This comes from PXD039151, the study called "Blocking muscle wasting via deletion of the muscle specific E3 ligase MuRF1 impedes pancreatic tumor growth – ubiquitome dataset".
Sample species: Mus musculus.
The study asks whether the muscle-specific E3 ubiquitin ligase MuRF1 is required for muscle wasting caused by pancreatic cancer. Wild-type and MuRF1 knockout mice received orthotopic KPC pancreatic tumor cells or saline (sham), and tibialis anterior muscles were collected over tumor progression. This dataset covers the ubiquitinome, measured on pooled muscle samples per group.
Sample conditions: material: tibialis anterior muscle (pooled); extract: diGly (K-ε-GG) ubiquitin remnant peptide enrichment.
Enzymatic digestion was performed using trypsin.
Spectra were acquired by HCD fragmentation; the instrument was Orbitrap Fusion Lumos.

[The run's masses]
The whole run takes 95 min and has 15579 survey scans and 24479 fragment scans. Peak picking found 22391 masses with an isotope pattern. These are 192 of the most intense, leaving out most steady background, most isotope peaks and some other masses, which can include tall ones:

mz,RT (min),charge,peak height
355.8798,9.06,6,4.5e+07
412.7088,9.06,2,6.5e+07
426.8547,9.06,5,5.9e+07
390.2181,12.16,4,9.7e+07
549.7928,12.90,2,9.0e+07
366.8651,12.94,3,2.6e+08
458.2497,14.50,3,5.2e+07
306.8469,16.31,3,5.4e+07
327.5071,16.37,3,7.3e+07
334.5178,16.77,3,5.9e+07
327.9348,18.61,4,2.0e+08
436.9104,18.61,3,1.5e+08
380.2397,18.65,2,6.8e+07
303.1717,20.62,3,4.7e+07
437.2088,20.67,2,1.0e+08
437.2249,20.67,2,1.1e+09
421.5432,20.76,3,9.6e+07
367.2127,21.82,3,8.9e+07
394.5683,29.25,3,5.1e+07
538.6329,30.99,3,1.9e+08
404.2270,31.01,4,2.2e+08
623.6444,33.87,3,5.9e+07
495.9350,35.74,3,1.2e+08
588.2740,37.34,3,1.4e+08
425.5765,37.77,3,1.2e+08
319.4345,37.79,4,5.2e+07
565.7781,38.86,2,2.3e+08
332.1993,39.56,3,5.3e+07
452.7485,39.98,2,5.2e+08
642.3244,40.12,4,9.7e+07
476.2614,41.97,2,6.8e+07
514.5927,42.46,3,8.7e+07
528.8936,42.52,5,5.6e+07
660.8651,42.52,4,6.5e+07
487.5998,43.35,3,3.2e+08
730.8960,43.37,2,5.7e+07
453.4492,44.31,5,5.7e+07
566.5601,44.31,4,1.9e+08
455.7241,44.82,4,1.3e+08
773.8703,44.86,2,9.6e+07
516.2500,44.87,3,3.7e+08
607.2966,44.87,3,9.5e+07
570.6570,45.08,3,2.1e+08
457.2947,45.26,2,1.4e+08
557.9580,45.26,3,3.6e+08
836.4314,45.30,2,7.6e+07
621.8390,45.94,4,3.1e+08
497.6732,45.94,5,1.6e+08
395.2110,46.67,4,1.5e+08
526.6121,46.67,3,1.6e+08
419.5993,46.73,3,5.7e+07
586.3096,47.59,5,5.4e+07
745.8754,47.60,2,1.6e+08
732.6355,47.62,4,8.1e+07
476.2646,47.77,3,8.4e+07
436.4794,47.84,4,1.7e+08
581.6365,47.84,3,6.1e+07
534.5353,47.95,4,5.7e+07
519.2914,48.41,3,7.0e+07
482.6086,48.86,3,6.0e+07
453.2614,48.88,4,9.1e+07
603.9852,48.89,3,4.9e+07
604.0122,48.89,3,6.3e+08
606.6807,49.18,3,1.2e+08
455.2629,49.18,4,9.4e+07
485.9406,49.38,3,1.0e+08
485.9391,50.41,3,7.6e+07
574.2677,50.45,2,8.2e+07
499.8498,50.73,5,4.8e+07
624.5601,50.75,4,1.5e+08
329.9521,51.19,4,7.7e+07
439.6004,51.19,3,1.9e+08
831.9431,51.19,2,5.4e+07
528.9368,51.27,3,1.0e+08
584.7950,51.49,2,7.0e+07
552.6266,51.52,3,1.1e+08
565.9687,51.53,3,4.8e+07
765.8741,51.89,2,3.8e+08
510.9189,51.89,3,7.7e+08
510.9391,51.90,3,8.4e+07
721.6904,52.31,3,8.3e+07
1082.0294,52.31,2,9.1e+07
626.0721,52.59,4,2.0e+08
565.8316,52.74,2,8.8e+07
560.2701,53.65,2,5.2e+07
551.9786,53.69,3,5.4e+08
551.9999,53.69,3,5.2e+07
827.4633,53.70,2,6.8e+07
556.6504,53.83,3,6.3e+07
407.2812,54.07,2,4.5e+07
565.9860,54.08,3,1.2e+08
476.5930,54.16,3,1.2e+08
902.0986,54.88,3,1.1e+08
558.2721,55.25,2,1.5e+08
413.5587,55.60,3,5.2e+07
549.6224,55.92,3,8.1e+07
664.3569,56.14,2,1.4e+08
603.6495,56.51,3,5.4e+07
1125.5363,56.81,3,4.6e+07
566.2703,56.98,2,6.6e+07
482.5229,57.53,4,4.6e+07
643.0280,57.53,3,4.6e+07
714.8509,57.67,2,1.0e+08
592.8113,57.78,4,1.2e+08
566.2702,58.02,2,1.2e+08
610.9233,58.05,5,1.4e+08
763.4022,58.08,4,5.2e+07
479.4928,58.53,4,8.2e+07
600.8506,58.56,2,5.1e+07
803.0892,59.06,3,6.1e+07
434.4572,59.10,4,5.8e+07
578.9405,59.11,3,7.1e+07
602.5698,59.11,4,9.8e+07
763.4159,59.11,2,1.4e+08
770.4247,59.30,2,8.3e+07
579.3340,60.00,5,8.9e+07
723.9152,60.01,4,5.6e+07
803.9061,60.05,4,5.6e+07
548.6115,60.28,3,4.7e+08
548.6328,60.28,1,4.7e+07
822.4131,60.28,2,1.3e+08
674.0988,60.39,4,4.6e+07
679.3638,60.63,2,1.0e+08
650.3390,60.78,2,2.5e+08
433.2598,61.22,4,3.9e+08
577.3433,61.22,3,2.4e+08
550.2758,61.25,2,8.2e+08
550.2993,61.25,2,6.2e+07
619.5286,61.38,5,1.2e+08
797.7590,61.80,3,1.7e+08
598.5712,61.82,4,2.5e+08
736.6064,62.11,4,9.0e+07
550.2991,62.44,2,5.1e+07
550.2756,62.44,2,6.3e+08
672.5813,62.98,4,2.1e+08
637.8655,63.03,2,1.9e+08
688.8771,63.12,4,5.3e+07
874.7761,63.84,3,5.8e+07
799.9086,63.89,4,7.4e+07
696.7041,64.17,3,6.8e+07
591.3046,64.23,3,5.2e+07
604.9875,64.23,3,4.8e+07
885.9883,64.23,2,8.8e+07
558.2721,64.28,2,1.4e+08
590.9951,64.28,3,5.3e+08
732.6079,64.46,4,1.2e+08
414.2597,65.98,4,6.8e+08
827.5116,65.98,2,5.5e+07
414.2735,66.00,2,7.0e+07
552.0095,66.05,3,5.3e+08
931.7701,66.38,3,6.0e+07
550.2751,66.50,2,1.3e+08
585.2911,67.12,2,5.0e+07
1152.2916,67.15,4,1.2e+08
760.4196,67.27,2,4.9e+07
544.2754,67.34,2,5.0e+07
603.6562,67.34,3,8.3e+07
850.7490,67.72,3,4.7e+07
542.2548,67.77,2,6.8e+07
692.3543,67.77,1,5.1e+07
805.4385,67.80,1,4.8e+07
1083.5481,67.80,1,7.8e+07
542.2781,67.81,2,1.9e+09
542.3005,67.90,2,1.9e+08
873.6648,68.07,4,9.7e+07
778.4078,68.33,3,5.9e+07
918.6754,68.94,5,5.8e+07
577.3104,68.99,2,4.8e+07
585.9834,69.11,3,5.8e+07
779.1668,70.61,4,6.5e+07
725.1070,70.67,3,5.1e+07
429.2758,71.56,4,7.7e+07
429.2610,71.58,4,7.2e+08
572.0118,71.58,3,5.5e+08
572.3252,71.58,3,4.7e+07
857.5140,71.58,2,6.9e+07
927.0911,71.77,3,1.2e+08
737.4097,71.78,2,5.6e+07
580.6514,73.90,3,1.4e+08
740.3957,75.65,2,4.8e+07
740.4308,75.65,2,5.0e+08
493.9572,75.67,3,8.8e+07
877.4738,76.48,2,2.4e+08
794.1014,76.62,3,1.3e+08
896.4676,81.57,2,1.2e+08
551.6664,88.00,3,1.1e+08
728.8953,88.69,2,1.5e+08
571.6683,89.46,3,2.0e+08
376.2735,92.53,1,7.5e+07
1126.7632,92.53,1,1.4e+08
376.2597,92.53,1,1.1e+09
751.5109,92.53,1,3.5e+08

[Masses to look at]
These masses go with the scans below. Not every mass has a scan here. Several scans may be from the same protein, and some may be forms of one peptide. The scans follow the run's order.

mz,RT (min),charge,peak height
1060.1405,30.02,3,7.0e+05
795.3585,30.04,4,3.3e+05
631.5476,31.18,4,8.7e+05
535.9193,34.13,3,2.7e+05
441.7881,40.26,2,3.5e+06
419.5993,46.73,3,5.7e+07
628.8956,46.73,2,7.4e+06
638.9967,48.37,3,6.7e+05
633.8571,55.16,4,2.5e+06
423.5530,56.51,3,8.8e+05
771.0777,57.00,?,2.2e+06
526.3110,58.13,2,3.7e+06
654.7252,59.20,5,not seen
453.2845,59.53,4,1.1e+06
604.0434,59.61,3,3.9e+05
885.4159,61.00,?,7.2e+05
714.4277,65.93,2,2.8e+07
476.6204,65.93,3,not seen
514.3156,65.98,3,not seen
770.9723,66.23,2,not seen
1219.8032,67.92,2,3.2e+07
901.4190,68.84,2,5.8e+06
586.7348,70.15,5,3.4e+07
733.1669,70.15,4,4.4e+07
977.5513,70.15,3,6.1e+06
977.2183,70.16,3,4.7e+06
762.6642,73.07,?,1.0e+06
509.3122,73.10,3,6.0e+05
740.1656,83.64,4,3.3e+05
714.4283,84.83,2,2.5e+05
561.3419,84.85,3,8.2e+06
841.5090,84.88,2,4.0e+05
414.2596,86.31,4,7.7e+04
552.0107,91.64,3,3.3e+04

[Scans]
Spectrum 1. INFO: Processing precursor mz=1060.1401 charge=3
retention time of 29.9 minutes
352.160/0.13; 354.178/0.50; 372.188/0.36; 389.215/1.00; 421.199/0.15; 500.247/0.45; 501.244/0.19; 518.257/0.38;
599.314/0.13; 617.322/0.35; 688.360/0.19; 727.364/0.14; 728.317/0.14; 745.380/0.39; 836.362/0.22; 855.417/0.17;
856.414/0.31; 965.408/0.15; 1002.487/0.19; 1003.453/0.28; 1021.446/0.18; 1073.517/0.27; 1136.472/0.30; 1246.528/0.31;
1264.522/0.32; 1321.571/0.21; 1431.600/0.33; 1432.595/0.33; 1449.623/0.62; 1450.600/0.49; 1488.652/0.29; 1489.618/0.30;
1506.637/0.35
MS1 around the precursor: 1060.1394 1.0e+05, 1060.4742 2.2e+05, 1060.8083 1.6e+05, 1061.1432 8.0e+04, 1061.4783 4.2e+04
ID: ETPWHGQGQDQGQGPSQESAAEQGAVEK(gg)Q (0.99)
Fragment annotation:
389.215 → y2 +K(gg)Q
518.257 → y3 +E
617.322 → y4 +V
688.360 → y5 +A
745.380 → y6 +G
1002.487 → y8 +EQ
1073.517 → y9 +A
836.362 → b7
1021.446 → b9 +GQ
1136.472 → b10 +D
1264.522 → b11 +Q
1321.571 → b12 +G
1449.623 → b13 +Q
1506.637 → b14 +G
372.188 → y2-NH3
500.247 → y3-H2O
599.314 → y4-H2O
727.364 → y6-H2O
855.417 → y7-H2O
856.414 → y7-NH3
1003.453 → b9-H2O
1246.528 → b11-H2O
1431.600 → b13-H2O
1432.595 → b13-NH3
1488.652 → b14-H2O
1489.618 → b14-NH3
965.408 → b18-H2O++
421.199 → PWH internal

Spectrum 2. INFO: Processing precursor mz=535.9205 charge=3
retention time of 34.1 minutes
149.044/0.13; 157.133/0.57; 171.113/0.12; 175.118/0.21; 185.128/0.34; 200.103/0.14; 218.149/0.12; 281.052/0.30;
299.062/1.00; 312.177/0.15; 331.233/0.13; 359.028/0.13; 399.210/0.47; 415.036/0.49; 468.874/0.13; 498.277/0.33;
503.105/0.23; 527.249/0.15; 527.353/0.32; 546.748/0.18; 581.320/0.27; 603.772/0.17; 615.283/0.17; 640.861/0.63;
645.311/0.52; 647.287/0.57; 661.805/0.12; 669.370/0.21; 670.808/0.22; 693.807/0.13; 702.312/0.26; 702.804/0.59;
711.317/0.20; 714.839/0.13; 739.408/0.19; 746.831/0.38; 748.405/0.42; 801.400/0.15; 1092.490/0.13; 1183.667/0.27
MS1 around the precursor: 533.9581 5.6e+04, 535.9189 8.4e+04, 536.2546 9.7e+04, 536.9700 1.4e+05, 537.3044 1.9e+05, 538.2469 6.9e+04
ID: LAQENGWGVMVSHR + a sodium ion in place of a proton (+21.982 Da) (site open) (0.90)
Fragment annotation:
175.118 → y1 +R
312.177 → y2 +H
399.210 → y3 +S
498.277 → y4 +V
647.287 → y11++
711.317 → y12++ +Q
746.831 → y13++ +A
185.128 → b2 +LA
702.312 → y12-H2O++
702.804 → y12-NH3++
157.133 → a2

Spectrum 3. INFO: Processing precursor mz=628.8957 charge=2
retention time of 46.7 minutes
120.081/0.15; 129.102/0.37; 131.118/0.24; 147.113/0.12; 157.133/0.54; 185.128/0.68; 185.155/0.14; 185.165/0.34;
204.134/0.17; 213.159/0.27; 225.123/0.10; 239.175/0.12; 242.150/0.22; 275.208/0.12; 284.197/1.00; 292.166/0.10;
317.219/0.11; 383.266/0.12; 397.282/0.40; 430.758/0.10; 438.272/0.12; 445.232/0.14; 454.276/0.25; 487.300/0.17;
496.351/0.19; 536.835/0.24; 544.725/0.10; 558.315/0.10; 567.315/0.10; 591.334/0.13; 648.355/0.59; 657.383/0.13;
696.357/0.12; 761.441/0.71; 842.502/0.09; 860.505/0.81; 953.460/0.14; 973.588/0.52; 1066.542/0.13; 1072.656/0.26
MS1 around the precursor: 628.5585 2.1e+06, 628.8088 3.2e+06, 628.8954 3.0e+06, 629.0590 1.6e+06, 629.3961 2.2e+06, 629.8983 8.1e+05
ID: AIVIVLGHHLGK (0.99)
Fragment annotation:
147.113 → y1 +K
204.134 → y2 +G
317.219 → y3 +L
454.276 → y4 +H
591.334 → y5 +H
648.355 → y6 +G
761.441 → y7 +L
860.505 → y8 +V
430.758 → y8++
973.588 → y9 +I
487.300 → y9++
1072.656 → y10 +V
536.835 → y10++
185.128 → b2 +AI
284.197 → b3 +V
397.282 → b4 +I
496.351 → b5 +V
129.102 → y1-H2O
157.133 → a2
185.165 → IV-CO internal
213.159 → IV internal
383.266 → IVLG internal
445.232 → LGHH internal

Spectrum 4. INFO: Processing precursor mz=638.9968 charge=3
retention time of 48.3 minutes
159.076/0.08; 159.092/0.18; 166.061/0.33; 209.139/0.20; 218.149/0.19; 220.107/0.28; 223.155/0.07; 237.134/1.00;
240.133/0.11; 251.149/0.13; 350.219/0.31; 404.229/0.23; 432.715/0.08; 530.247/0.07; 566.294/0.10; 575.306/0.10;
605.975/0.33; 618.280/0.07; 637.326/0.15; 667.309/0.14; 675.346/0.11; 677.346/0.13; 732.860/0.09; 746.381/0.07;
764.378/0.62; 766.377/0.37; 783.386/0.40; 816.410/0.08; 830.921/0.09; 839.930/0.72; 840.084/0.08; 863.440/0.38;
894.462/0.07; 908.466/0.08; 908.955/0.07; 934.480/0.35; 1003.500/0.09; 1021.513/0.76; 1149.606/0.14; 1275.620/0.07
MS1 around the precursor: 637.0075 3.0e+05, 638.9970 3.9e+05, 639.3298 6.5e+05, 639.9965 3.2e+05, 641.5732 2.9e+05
ID: VHLTDAEKSAVSC(cam)LWAK (0.99)
Fragment annotation:
218.149 → y2 +AK
404.229 → y3 +W
677.346 → y5 +C(cam)L
764.378 → y6 +S
863.440 → y7 +V
934.480 → y8 +A
1021.513 → y9 +S
1149.606 → y10 +K
575.306 → y10++
675.346 → y12++ +AE
732.860 → y13++ +D
783.386 → y14++ +T
839.930 → y15++ +L
908.466 → y16++ +H
605.975 → y16+++
237.134 → b2 +VH
350.219 → b3 +L
566.294 → b5 +TD
637.326 → b6 +A
766.377 → b7 +E
894.462 → b8 +K
1003.500 → y9-H2O
830.921 → y15-H2O++
209.139 → a2
159.076 → SA internal
223.155 → HL-CO internal
251.149 → HL internal
159.092 → imm W

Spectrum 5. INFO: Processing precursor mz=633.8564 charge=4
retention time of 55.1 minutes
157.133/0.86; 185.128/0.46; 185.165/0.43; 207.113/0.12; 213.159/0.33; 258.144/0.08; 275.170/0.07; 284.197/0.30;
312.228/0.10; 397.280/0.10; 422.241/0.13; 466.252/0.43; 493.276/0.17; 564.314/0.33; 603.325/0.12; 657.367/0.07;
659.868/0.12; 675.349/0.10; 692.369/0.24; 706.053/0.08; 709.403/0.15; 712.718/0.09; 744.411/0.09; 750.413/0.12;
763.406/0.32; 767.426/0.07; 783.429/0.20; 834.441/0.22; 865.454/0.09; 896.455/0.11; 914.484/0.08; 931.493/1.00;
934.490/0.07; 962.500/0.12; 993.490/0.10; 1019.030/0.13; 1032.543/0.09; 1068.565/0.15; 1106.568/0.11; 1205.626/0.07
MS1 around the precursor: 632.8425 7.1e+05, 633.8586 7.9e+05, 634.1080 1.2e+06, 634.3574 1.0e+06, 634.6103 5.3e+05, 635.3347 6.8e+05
Against scan 3, this peptide measures about 1275.62 Da heavier. Shared peaks include that scan's b2, b3 and b4. Moved by the same mass, divided by the ion's charge: scan 3's y8++ to 1068.565 (y20++ here).
ID: AIVIVLGHHLGKDFTPAAQAAFQK (0.99)
Fragment annotation:
275.170 → y2 +QK
422.241 → y3 +F
493.276 → y4 +A
564.314 → y5 +A
692.369 → y6 +Q
763.406 → y7 +A
834.441 → y8 +A
931.493 → y9 +P
466.252 → y9++
1032.543 → y10 +T
865.454 → y16++
962.500 → y18++ +GH
1019.030 → y19++ +L
1068.565 → y20++ +V
712.718 → y20+++
750.413 → y21+++ +I
783.429 → y22+++ +V
185.128 → b2 +AI
284.197 → b3 +V
397.280 → b4 +I
258.144 → y2-NH3
675.349 → y6-NH3
914.484 → y9-NH3
157.133 → a2
185.165 → IV-CO internal
213.159 → IV internal
312.228 → VIV internal

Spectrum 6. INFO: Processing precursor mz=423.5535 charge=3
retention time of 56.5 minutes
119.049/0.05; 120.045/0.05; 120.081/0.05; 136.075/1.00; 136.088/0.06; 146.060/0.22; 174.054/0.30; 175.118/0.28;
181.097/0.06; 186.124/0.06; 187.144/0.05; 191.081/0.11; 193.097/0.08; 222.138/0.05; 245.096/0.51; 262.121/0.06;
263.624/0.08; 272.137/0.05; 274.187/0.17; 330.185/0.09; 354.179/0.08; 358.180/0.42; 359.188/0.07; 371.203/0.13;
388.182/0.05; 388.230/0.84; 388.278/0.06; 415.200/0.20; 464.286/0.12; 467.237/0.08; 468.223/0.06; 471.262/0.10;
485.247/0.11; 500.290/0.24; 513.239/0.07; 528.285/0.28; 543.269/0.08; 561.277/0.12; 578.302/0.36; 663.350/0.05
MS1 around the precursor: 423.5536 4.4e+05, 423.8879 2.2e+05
ID: PM(ox)ILGYW(kyn)NVR (0.55); else P(ox)MILGYW(kyn)NVR (0.35)
The site of the modification is ambiguous.
Fragment annotation (top candidate):
175.118 → y1 +R
274.187 → y2 +V
388.230 → y3 +N
578.302 → y4 +W(kyn)
245.096 → b2 +PM(ox)
358.180 → b3 +I
471.262 → b4 +L
528.285 → b5 +G
371.203 → y3-NH3
561.277 → y4-NH3
181.097 → b2-CH4SO
464.286 → b5-CH4SO
330.185 → a3
500.290 → a5
136.075 → imm Y

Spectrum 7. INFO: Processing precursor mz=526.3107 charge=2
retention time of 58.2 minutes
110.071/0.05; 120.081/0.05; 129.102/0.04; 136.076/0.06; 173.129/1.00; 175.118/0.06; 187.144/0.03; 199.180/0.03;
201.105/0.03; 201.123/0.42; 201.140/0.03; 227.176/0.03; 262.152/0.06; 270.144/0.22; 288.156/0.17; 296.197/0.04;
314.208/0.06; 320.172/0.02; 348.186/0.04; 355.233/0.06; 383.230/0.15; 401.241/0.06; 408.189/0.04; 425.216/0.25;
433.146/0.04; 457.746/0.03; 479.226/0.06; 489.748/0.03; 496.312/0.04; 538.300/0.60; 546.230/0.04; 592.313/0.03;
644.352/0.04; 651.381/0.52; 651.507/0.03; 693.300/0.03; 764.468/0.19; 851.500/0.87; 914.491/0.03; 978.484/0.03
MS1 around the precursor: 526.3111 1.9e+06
ID: SLSLILYSR (0.99)
Fragment annotation:
175.118 → y1 +R
262.152 → y2 +S
425.216 → y3 +Y
538.300 → y4 +L
651.381 → y5 +I
764.468 → y6 +L
851.500 → y7 +S
201.123 → b2 +SL
288.156 → b3 +S
401.241 → b4 +L
408.189 → y3-NH3
270.144 → b3-H2O
383.230 → b4-H2O
496.312 → b5-H2O
173.129 → a2
199.180 → LI-CO internal
227.176 → LI internal
296.197 → LSL-H2O internal
314.208 → LSL internal
136.076 → imm Y

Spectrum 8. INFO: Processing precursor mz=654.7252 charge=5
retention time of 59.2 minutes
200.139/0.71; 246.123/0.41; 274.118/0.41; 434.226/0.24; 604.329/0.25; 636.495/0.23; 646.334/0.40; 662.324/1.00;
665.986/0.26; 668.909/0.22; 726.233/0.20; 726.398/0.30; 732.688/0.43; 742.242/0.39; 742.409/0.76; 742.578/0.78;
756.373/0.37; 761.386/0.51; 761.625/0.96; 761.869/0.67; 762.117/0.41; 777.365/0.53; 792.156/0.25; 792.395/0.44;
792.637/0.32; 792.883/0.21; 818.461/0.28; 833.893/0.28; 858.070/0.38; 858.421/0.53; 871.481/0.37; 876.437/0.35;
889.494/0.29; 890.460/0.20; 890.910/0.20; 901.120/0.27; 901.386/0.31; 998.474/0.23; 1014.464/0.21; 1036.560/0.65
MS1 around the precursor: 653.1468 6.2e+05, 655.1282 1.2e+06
ID: NLDNLKGTFASLSELHC(cam)DKLHVDPENFR (0.90)
Fragment annotation:
662.324 → y5
777.365 → y6 +D
876.437 → y7 +V
833.893 → y13++
998.474 → y16++ +SEL
665.986 → y16+++
732.688 → y18+++ +SL
756.373 → y19+++ +A
858.070 → y22+++ +GTF
858.421 → y7-H2O
200.139 → a2

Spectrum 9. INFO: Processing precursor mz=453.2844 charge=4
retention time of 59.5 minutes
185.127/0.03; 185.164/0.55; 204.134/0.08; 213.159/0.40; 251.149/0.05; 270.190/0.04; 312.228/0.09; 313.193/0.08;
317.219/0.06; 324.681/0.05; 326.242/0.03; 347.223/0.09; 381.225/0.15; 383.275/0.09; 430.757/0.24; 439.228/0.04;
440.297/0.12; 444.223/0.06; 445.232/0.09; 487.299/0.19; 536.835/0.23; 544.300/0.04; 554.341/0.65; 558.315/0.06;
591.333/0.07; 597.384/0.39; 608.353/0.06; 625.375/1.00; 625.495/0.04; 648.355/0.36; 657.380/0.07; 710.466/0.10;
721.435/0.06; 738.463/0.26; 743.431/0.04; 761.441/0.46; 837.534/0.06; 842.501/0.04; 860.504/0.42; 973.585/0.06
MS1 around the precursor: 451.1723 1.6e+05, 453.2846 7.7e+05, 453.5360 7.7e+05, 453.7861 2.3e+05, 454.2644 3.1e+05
Relative to scan 3, this peptide measures about 553.33 Da heavier. Shared peaks include that scan's y5, y6, y7, y8, y8++, y9, y9++ and y10++. Shifted by that mass: that scan's b2 to 738.463 (b7 here), b3 to 837.534 (b8 here).
ID: RLLGNAIVIVLGHHLGK (0.99)
Fragment annotation:
204.134 → y2 +GK
317.219 → y3 +L
591.333 → y5 +HH
648.355 → y6 +G
324.681 → y6++
761.441 → y7 +L
381.225 → y7++
860.504 → y8 +V
430.757 → y8++
973.585 → y9 +I
487.299 → y9++
536.835 → y10++ +V
270.190 → b2 +RL
383.275 → b3 +L
440.297 → b4 +G
554.341 → b5 +N
625.375 → b6 +A
313.193 → b6++
738.463 → b7 +I
837.534 → b8 +V
608.353 → b6-NH3
721.435 → b7-NH3
597.384 → a6
710.466 → a7
185.127 → AI internal
185.164 → IV-CO internal
213.159 → IV internal
251.149 → HL internal
312.228 → VIV internal
326.242 → IVI internal
445.232 → LGHH internal

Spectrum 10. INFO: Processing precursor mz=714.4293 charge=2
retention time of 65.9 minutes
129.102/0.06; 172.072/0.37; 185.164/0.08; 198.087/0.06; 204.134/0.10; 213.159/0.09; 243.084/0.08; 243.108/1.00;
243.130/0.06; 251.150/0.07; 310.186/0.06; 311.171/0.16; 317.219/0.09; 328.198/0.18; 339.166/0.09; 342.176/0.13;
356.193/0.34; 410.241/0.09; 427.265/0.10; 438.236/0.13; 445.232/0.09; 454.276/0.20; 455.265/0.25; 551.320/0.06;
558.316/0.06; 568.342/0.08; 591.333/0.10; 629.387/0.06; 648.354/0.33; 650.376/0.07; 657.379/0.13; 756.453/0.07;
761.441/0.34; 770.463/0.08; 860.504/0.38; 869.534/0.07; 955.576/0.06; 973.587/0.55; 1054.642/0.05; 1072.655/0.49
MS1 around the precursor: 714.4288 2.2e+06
Relative to scan 3, this peptide measures about 171.07 Da heavier. Shared peaks include that scan's y3, y4, y5, y6, y7, y8, y9 and y10. Moved by the same mass: that scan's b2 to 356.193 (b4 here), b3 to 455.265 (b5 here), b4 to 568.342 (b6 here).
ID: GNAIVIVLGHHLGK (0.99)
Fragment annotation:
204.134 → y2 +GK
317.219 → y3 +L
454.276 → y4 +H
591.333 → y5 +H
648.354 → y6 +G
761.441 → y7 +L
860.504 → y8 +V
973.587 → y9 +I
1072.655 → y10 +V
172.072 → b2 +GN
243.108 → b3 +A
356.193 → b4 +I
455.265 → b5 +V
568.342 → b6 +I
129.102 → y1-H2O
339.166 → b4-NH3
438.236 → b5-NH3
551.320 → b6-NH3
650.376 → b7-NH3
328.198 → a4
427.265 → a5
185.164 → IV-CO internal
213.159 → IV internal
251.150 → HL internal
445.232 → LGHH internal

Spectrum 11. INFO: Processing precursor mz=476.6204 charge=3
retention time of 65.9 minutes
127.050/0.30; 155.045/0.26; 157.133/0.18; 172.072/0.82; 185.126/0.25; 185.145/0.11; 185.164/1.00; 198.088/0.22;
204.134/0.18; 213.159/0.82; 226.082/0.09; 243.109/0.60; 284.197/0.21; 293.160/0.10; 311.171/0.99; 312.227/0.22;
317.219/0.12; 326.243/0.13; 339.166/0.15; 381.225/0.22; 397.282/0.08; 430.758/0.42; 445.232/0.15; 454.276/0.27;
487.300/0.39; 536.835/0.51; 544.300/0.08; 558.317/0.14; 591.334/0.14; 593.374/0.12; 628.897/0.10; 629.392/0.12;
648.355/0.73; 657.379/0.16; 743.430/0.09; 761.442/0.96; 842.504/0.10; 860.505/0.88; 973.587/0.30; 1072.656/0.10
Same neutral mass as scan 10, at another charge and at about the same time. Shared peaks include scan 10's y3, y4, y5, y6, y7, y8, y9 and y10.
ID: GNAIVIVLGHHLGK (0.99)
Fragment annotation:
204.134 → y2 +GK
317.219 → y3 +L
454.276 → y4 +H
591.334 → y5 +H
648.355 → y6 +G
761.442 → y7 +L
381.225 → y7++
860.505 → y8 +V
430.758 → y8++
973.587 → y9 +I
487.300 → y9++
1072.656 → y10 +V
536.835 → y10++
593.374 → y11++ +I
628.897 → y12++ +A
172.072 → b2 +GN
243.109 → b3 +A
155.045 → b2-NH3
226.082 → b3-NH3
339.166 → b4-NH3
157.133 → AI-CO internal
185.126 → AI internal
185.164 → IV-CO internal
213.159 → IV internal
284.197 → AIV internal
312.227 → VIV internal
326.243 → IVI internal
397.282 → AIVI internal
445.232 → LGHH internal

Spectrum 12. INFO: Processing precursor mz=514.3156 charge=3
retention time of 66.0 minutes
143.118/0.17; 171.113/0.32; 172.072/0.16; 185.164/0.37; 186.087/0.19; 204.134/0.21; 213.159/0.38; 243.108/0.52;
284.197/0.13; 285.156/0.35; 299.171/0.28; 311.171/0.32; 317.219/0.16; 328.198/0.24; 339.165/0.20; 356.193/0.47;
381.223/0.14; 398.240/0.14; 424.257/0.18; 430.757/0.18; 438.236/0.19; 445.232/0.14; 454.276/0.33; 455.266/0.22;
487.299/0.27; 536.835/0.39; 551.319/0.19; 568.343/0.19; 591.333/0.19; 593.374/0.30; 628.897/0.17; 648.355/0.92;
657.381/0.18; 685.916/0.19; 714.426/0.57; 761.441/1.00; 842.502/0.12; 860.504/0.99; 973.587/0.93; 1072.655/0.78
Against scan 10, the neutral mass is about 113.08 Da heavier. Shared peaks include that scan's y3, y4, y5, y6, y7, y8, y9 and y10. Shifted by that mass: scan 10's b2 to 285.156 (b3 here), b3 to 356.193 (b4 here), b5 to 568.343 (b6 here).
ID: LGNAIVIVLGHHLGK (0.99)
Fragment annotation:
204.134 → y2 +GK
317.219 → y3 +L
454.276 → y4 +H
591.333 → y5 +H
648.355 → y6 +G
761.441 → y7 +L
381.223 → y7++
860.504 → y8 +V
430.757 → y8++
973.587 → y9 +I
487.299 → y9++
1072.655 → y10 +V
536.835 → y10++
593.374 → y11++ +I
628.897 → y12++ +A
685.916 → y13++ +N
714.426 → y14++ +G
171.113 → b2 +LG
285.156 → b3 +N
356.193 → b4 +A
568.343 → b6 +IV
339.165 → b4-NH3
551.319 → b6-NH3
143.118 → a2
328.198 → a4
172.072 → GN internal
185.164 → IV-CO internal
186.087 → NA internal
213.159 → IV internal
243.108 → GNA internal
284.197 → AIV internal
299.171 → NAI internal
398.240 → NAIV internal
445.232 → LGHH internal

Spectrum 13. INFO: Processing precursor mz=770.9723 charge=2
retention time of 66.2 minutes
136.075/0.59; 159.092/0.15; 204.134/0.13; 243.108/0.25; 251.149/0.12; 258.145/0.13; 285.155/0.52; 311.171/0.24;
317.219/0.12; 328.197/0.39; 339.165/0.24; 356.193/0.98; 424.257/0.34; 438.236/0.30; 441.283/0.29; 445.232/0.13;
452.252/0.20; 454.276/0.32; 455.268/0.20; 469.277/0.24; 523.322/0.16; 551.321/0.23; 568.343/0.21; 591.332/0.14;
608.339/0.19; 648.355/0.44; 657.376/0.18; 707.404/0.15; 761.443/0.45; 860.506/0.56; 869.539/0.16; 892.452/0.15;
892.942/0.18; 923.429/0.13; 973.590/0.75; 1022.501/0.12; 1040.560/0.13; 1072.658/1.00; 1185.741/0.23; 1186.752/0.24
The same neutral mass as scan 12, at another charge and at about the same time. The peaks in common include that scan's y3, y4, y5, y6, y7, y8, y9 and y10.
ID: LGNAIVIVLGHHLGK (0.99)
Fragment annotation:
204.134 → y2 +GK
317.219 → y3 +L
454.276 → y4 +H
591.332 → y5 +H
648.355 → y6 +G
761.443 → y7 +L
860.506 → y8 +V
973.590 → y9 +I
1072.658 → y10 +V
1185.741 → y11 +I
285.155 → b3 +LGN
356.193 → b4 +A
469.277 → b5 +I
568.343 → b6 +V
339.165 → b4-NH3
452.252 → b5-NH3
551.321 → b6-NH3
328.197 → a4
441.283 → a5
243.108 → GNA internal
251.149 → HL internal
445.232 → LGHH internal
1186.752 → y11 13C

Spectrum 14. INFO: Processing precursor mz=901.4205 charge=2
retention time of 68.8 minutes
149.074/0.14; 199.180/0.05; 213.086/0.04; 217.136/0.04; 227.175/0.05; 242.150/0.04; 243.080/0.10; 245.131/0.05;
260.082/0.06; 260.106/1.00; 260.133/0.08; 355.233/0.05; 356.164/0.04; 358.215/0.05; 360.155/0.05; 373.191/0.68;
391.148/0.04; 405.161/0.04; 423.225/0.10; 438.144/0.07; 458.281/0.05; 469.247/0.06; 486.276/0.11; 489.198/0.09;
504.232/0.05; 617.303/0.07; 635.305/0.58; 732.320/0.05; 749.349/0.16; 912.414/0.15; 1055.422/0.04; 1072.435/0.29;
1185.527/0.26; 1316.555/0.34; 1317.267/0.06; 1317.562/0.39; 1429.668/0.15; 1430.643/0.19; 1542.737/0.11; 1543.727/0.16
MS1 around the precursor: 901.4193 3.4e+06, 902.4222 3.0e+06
ID: MQLIMLC(cam)YNPDFEK (0.99)
Fragment annotation:
423.225 → y3 +FEK
635.305 → y5 +PD
749.349 → y6 +N
912.414 → y7 +Y
1072.435 → y8 +C(cam)
1185.527 → y9 +L
1542.737 → y12 +LIM
260.106 → b2 +MQ
373.191 → b3 +L
486.276 → b4 +I
732.320 → y6-NH3
1055.422 → y8-NH3
243.080 → b2-NH3
356.164 → b3-NH3
469.247 → b4-NH3
458.281 → a4
199.180 → LI-CO internal
213.086 → PD internal
217.136 → IM-CO internal
227.175 → LI internal
242.150 → QL internal
245.131 → IM internal
355.233 → QLI internal
358.215 → LIM internal
360.155 → PDF internal
405.161 → MLC(cam) internal
438.144 → C(cam)YN internal
489.198 → PDFE internal

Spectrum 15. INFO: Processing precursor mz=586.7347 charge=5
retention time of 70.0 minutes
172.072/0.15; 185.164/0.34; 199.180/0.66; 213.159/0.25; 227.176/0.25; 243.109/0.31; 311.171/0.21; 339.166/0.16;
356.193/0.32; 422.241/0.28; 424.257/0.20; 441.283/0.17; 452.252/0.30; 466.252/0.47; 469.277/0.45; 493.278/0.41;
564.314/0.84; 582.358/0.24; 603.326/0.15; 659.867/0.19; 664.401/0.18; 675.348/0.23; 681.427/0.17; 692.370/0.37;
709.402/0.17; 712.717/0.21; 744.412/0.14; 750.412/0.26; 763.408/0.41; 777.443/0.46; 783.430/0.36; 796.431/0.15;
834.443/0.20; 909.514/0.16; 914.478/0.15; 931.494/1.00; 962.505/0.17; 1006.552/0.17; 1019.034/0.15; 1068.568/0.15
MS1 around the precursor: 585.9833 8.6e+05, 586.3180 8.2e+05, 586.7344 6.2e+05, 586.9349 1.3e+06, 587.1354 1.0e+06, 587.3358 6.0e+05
Against scan 5, the neutral mass is about 397.24 Da heavier. Shared peaks include scan 5's y9, y9++, y18++, y19++, y20++, y20+++, y21+++ and y22+++. Shifted by that mass: scan 5's b2 to 582.358 (b6 here), b3 to 681.427 (b7 here).
ID: LLGNAIVIVLGHHLGKDFTPAAQAAFQK (0.99)
Fragment annotation:
422.241 → y3 +FQK
493.278 → y4 +A
564.314 → y5 +A
692.370 → y6 +Q
763.408 → y7 +A
834.443 → y8 +A
931.494 → y9 +P
466.252 → y9++
962.505 → y18++
1019.034 → y19++ +L
1068.568 → y20++ +V
712.717 → y20+++
750.412 → y21+++ +I
783.430 → y22+++ +V
227.176 → b2 +LL
469.277 → b5 +GNA
582.358 → b6 +I
681.427 → b7 +V
675.348 → y6-NH3
914.478 → y9-NH3
452.252 → b5-NH3
664.401 → b7-NH3
199.180 → a2
441.283 → a5
172.072 → GN internal
185.164 → IV-CO internal
213.159 → IV internal
243.109 → GNA internal
356.193 → LGNA internal

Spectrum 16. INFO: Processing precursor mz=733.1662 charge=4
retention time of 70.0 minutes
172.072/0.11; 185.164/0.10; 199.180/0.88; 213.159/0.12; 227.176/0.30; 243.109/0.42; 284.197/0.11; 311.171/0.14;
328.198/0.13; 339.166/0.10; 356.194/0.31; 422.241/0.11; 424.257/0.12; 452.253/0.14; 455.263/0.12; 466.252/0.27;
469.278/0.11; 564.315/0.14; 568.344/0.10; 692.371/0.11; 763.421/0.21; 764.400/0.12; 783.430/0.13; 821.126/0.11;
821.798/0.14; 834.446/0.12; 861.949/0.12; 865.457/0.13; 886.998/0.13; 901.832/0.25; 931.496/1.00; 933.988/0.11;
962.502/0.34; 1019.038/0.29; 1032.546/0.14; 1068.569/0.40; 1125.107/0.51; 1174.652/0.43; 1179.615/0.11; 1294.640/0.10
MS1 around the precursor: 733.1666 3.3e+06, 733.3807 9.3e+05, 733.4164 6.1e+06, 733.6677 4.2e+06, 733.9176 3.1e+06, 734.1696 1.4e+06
Same neutral mass as scan 15, in a different charge state and at about the same time. The peaks in common include scan 15's y7, y8, y9, y9++, y18++, y19++, y20++ and y22+++.
ID: LLGNAIVIVLGHHLGKDFTPAAQAAFQK (0.99)
Fragment annotation:
422.241 → y3 +FQK
564.315 → y5 +AA
692.371 → y6 +Q
763.421 → y7 +A
834.446 → y8 +A
931.496 → y9 +P
466.252 → y9++
1032.546 → y10 +T
1179.615 → y11 +F
1294.640 → y12 +D
865.457 → y16++
933.988 → y17++ +H
962.502 → y18++ +G
1019.038 → y19++ +L
1068.569 → y20++ +V
1125.107 → y21++ +I
1174.652 → y22++ +V
783.430 → y22+++
821.126 → y23+++ +I
901.832 → y26+++ +GNA
227.176 → b2 +LL
284.197 → b3 +G
469.278 → b5 +NA
452.253 → b5-NH3
199.180 → a2
172.072 → GN internal
185.164 → IV-CO internal
213.159 → IV internal
243.109 → GNA internal
356.194 → LGNA internal

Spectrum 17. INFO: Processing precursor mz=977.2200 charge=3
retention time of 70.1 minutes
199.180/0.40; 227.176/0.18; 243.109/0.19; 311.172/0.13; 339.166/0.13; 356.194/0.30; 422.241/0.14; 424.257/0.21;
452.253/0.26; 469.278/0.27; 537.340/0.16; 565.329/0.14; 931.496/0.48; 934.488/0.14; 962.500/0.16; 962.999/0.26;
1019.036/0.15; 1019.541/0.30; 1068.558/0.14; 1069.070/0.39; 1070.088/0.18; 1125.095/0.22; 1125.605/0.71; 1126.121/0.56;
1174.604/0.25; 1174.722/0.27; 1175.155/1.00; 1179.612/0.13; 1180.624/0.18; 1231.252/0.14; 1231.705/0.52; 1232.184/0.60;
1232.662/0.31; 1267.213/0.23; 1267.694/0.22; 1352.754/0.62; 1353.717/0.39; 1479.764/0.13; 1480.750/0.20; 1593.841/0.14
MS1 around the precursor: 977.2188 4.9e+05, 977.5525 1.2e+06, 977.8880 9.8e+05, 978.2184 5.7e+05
Same neutral mass as scan 15, in a different charge state and at about the same time. The peaks in common include scan 15's b2, b5, y3, y9, y18++, y19++ and y20++.
ID: LLGNAIVIVLGHHLGKDFTPAAQAAFQK (0.90)
Fragment annotation:
422.241 → y3 +FQK
931.496 → y9
1179.612 → y11 +FT
1479.764 → y14 +GKD
962.500 → y18++
1019.036 → y19++ +L
1068.558 → y20++ +V
1125.095 → y21++ +I
227.176 → b2 +LL
469.278 → b5 +GNA
452.253 → b5-NH3
565.329 → b6-NH3
1175.155 → b23-NH3++
199.180 → a2
243.109 → GNA internal
356.194 → LGNA internal
962.999 → y18++ 13C
1019.541 → y19++ 13C
1180.624 → y11 13C

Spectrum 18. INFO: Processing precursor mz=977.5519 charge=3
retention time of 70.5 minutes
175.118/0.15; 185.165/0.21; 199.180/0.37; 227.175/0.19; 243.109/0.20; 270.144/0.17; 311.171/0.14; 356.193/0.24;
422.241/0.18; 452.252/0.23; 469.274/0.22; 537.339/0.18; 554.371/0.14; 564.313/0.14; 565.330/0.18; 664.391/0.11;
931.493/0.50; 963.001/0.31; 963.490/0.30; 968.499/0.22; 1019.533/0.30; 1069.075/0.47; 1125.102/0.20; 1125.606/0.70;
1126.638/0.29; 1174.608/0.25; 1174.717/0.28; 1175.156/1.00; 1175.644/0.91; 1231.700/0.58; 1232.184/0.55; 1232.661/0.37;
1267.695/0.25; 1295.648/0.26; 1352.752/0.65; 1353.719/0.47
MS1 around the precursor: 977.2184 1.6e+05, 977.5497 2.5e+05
ID: no reliable match

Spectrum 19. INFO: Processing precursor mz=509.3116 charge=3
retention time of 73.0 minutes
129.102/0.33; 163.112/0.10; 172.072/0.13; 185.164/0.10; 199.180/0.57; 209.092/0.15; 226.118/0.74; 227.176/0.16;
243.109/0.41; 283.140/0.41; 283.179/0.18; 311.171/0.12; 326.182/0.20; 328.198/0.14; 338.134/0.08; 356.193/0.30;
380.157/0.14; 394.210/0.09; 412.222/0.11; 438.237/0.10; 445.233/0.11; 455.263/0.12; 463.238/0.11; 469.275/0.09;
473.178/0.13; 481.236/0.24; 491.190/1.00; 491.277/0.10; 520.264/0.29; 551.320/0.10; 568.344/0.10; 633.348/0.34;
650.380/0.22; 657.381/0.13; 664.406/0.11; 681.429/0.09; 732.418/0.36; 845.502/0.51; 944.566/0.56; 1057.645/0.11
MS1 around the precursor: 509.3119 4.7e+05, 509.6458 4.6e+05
Compared with scan 15, this peptide measures about 1403.72 Da lighter. Shared peaks include scan 15's b2, b5 and b7.
ID: LLGNAIVIVLGHHLG (0.99)
Fragment annotation:
326.182 → y3 +HLG
463.238 → y4 +H
520.264 → y5 +G
633.348 → y6 +L
732.418 → y7 +V
845.502 → y8 +I
944.566 → y9 +V
1057.645 → y10 +I
650.380 → y13++ +GNA
227.176 → b2 +LL
469.275 → b5 +GNA
681.429 → b7 +IV
445.233 → y4-H2O
664.406 → b7-NH3
199.180 → a2
243.109 → GNA internal
356.193 → LGNA internal

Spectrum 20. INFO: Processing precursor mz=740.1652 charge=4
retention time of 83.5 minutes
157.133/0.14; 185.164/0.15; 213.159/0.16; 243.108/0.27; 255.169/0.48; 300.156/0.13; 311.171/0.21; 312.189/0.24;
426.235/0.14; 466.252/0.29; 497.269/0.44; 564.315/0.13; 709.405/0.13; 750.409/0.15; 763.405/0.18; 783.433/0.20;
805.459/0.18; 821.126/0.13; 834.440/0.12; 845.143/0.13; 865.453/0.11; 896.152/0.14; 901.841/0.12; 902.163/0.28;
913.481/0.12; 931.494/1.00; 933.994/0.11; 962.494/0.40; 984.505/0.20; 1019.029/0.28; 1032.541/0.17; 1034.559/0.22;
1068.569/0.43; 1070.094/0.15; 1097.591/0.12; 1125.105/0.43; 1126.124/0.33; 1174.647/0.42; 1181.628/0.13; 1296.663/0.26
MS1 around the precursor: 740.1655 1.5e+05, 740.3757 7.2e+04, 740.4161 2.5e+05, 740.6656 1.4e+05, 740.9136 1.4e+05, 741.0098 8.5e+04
Against scan 17, the neutral mass is about 27.99 Da heavier. The peaks in common include that scan's y9, y18++, y19++, y20++ and y21++. Shifted by that mass: that scan's b2 to 255.169, b5 to 497.269.
ID: (fo)-LLGNAIVIVLGHHLGKDFTPAAQAAFQK (0.75)
Fragment annotation:
564.315 → y5
763.405 → y7 +AQ
834.440 → y8 +A
931.494 → y9 +P
466.252 → y9++
1032.541 → y10 +T
865.453 → y16++
933.994 → y17++ +H
962.494 → y18++ +G
1019.029 → y19++ +L
1068.569 → y20++ +V
1125.105 → y21++ +I
750.409 → y21+++
1174.647 → y22++ +V
783.433 → y22+++
821.126 → y23+++ +I
901.841 → y26+++ +GNA
255.169 → b2 +(fo)-LL
312.189 → b3 +G
426.235 → b4 +N
497.269 → b5 +A
185.164 → IV-CO internal
213.159 → IV internal
243.108 → GNA internal

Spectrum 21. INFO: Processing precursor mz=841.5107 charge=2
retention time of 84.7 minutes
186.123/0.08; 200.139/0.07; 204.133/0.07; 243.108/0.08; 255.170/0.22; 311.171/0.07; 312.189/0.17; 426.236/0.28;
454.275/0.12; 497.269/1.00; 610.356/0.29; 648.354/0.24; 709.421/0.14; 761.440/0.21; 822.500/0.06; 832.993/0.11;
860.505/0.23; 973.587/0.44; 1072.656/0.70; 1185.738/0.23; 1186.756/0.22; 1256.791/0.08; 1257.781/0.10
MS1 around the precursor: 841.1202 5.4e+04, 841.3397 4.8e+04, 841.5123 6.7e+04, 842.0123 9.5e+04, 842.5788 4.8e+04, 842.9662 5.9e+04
Compared with scan 9, this peptide measures about 128.10 Da lighter. Recurring here: scan 9's y2, y6, y7, y8 and y9. Moved by the same mass: that scan's b3 to 255.170 (b2 here), b4 to 312.189 (b3 here), b5 to 426.236 (b4 here), b6 to 497.269 (b5 here), b7 to 610.356 (b6 here).
ID: (fo)-LLGNAIVIVLGHHLGK (0.90)
Fragment annotation:
204.133 → y2 +GK
454.275 → y4 +HL
648.354 → y6 +GH
761.440 → y7 +L
860.505 → y8 +V
973.587 → y9 +I
1072.656 → y10 +V
1185.738 → y11 +I
1256.791 → y12 +A
255.170 → b2 +(fo)-LL
312.189 → b3 +G
426.236 → b4 +N
497.269 → b5 +A
610.356 → b6 +I
709.421 → b7 +V
822.500 → b8 +I
186.123 → y2-H2O
832.993 → precursor-NH3++
243.108 → GNA internal

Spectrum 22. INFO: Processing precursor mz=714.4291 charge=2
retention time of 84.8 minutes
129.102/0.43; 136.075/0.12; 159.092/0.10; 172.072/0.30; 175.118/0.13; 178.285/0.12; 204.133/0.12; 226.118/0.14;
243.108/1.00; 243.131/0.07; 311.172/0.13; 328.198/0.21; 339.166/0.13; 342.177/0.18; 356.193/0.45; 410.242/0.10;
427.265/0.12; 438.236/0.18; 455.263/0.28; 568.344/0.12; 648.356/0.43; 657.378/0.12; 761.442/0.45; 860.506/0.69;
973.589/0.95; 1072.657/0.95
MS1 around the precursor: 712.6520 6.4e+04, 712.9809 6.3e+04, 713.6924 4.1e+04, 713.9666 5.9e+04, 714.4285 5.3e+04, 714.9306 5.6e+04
The same precursor as scan 10, but 19 min later. The peaks in common include that scan's b5, b6, y2, y6, y7, y8, y9 and y10.
ID: GNAIVIVLGHHLGK (0.99)
Fragment annotation:
204.133 → y2 +GK
648.356 → y6
761.442 → y7 +L
860.506 → y8 +V
973.589 → y9 +I
1072.657 → y10 +V
172.072 → b2 +GN
243.108 → b3 +A
356.193 → b4 +I
455.263 → b5 +V
568.344 → b6 +I
129.102 → y1-H2O
339.166 → b4-NH3
438.236 → b5-NH3
328.198 → a4
427.265 → a5

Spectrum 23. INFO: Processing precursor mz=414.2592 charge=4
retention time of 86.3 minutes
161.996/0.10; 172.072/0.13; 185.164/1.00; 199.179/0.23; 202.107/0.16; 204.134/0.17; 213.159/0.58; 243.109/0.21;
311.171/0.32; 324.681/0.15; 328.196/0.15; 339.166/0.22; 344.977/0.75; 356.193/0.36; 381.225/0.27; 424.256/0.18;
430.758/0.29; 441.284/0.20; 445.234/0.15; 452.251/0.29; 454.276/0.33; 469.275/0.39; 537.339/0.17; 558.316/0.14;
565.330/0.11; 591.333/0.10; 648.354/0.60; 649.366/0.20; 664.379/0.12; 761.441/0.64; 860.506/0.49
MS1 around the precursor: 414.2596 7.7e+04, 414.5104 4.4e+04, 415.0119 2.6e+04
Compared with scan 21, the neutral mass is about 28.00 Da lighter. Recurring here: scan 21's y2, y4, y6, y7 and y8. Moved by the same mass: that scan's b5 to 469.275.
ID: LLGNAIVIVLGHHLGK (0.90)
Fragment annotation:
204.134 → y2 +GK
454.276 → y4 +HL
591.333 → y5 +H
648.354 → y6 +G
324.681 → y6++
761.441 → y7 +L
381.225 → y7++
860.506 → y8 +V
430.758 → y8++
469.275 → b5
452.251 → b5-NH3
565.330 → b6-NH3
199.179 → a2
441.284 → a5
172.072 → GN internal
185.164 → IV-CO internal
213.159 → IV internal
243.109 → GNA internal
356.193 → LGNA internal

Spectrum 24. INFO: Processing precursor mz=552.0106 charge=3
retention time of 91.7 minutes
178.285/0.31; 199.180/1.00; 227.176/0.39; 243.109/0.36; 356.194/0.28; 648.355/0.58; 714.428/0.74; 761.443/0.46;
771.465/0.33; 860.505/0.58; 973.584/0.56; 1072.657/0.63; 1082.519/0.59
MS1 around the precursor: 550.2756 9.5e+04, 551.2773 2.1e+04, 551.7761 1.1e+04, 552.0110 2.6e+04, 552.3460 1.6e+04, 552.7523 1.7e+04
Same neutral mass as scan 23, at another charge, but 5 min later. Shared peaks include scan 23's y6, y7 and y8.
ID: LLGNAIVIVLGHHLGK (0.90)
Fragment annotation:
648.355 → y6
761.443 → y7 +L
860.505 → y8 +V
973.584 → y9 +I
1072.657 → y10 +V
714.428 → y14++
227.176 → b2 +LL
199.180 → a2
243.109 → GNA internal
356.194 → LGNA internal

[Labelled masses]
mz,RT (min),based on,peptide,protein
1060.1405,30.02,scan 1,ETPWHGQGQDQGQGPSQESAAEQGAVEK(gg)Q,Sypl2
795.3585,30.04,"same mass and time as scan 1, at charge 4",ETPWHGQGQDQGQGPSQESAAEQGAVEK(gg)Q,Sypl2
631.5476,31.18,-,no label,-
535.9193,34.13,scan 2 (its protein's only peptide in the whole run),LAQENGWGVMVSHR with a sodium ion in place of a proton (+21.982 Da) (unlocalised),Eno2 (rests on one peptide)
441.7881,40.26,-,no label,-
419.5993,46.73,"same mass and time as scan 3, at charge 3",AIVIVLGHHLGK,Hbb-b2 (or a close relative)
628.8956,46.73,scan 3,AIVIVLGHHLGK,Hbb-b2 (or a close relative)
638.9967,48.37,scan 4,VHLTDAEKSAVSC(cam)LWAK,Hbb-b2 (or a close relative)
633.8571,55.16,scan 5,AIVIVLGHHLGKDFTPAAQAAFQK,Hbb-b2 (or a close relative)
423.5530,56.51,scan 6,PM(ox)ILGYW(kyn)NVR (site uncertain),Gstm1
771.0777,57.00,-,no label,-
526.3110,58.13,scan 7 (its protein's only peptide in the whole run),SLSLILYSR,Gc (rests on one peptide)
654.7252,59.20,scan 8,NLDNLKGTFASLSELHC(cam)DKLHVDPENFR,Hbb-b2 (or a close relative)
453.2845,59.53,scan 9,RLLGNAIVIVLGHHLGK,Hbb-b2 (or a close relative)
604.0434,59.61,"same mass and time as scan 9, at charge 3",RLLGNAIVIVLGHHLGK,Hbb-b2 (or a close relative)
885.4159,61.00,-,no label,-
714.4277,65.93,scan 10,GNAIVIVLGHHLGK,Hbb-b2 (or a close relative)
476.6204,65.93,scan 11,GNAIVIVLGHHLGK,Hbb-b2 (or a close relative)
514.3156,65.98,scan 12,LGNAIVIVLGHHLGK,Hbb-b2 (or a close relative)
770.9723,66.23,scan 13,LGNAIVIVLGHHLGK,Hbb-b2 (or a close relative)
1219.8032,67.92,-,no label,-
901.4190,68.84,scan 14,MQLIMLC(cam)YNPDFEK,Gstm1
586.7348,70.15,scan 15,LLGNAIVIVLGHHLGKDFTPAAQAAFQK,Hbb-b2 (or a close relative)
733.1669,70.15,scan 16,LLGNAIVIVLGHHLGKDFTPAAQAAFQK,Hbb-b2 (or a close relative)
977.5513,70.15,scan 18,no label,-
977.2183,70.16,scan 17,LLGNAIVIVLGHHLGKDFTPAAQAAFQK,Hbb-b2 (or a close relative)
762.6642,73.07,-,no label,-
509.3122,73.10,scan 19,LLGNAIVIVLGHHLG,Hbb-b2 (or a close relative)
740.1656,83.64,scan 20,(fo)-LLGNAIVIVLGHHLGKDFTPAAQAAFQK (uncertain),"Hbb-b2 (or a close relative), if the peptide is right"
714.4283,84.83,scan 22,GNAIVIVLGHHLGK,Hbb-b2 (or a close relative)
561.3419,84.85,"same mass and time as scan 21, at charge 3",(fo)-LLGNAIVIVLGHHLGK,Hbb-b2 (or a close relative)
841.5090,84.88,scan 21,(fo)-LLGNAIVIVLGHHLGK,Hbb-b2 (or a close relative)
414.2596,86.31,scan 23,LLGNAIVIVLGHHLGK,Hbb-b2 (or a close relative)
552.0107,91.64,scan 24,LLGNAIVIVLGHHLGK,Hbb-b2 (or a close relative)

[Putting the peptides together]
- Scans 3, 4, 5, 8, 9, 10, 11, 12, 13, 15, 16, 17, 19, 21, 22, 23 and 24: 10 peptides of Hemoglobin subunit beta-2 (Hbb-b2, P02089). These scans cover residues 2-18 and 78-133 of its 147 residues. Scan 20 may belong here too.
- Scans 6 and 14: 2 peptides of Glutathione S-transferase Mu 1 (Gstm1, P10649). These scans cover residues 2-11 and 109-122 of its 218 residues.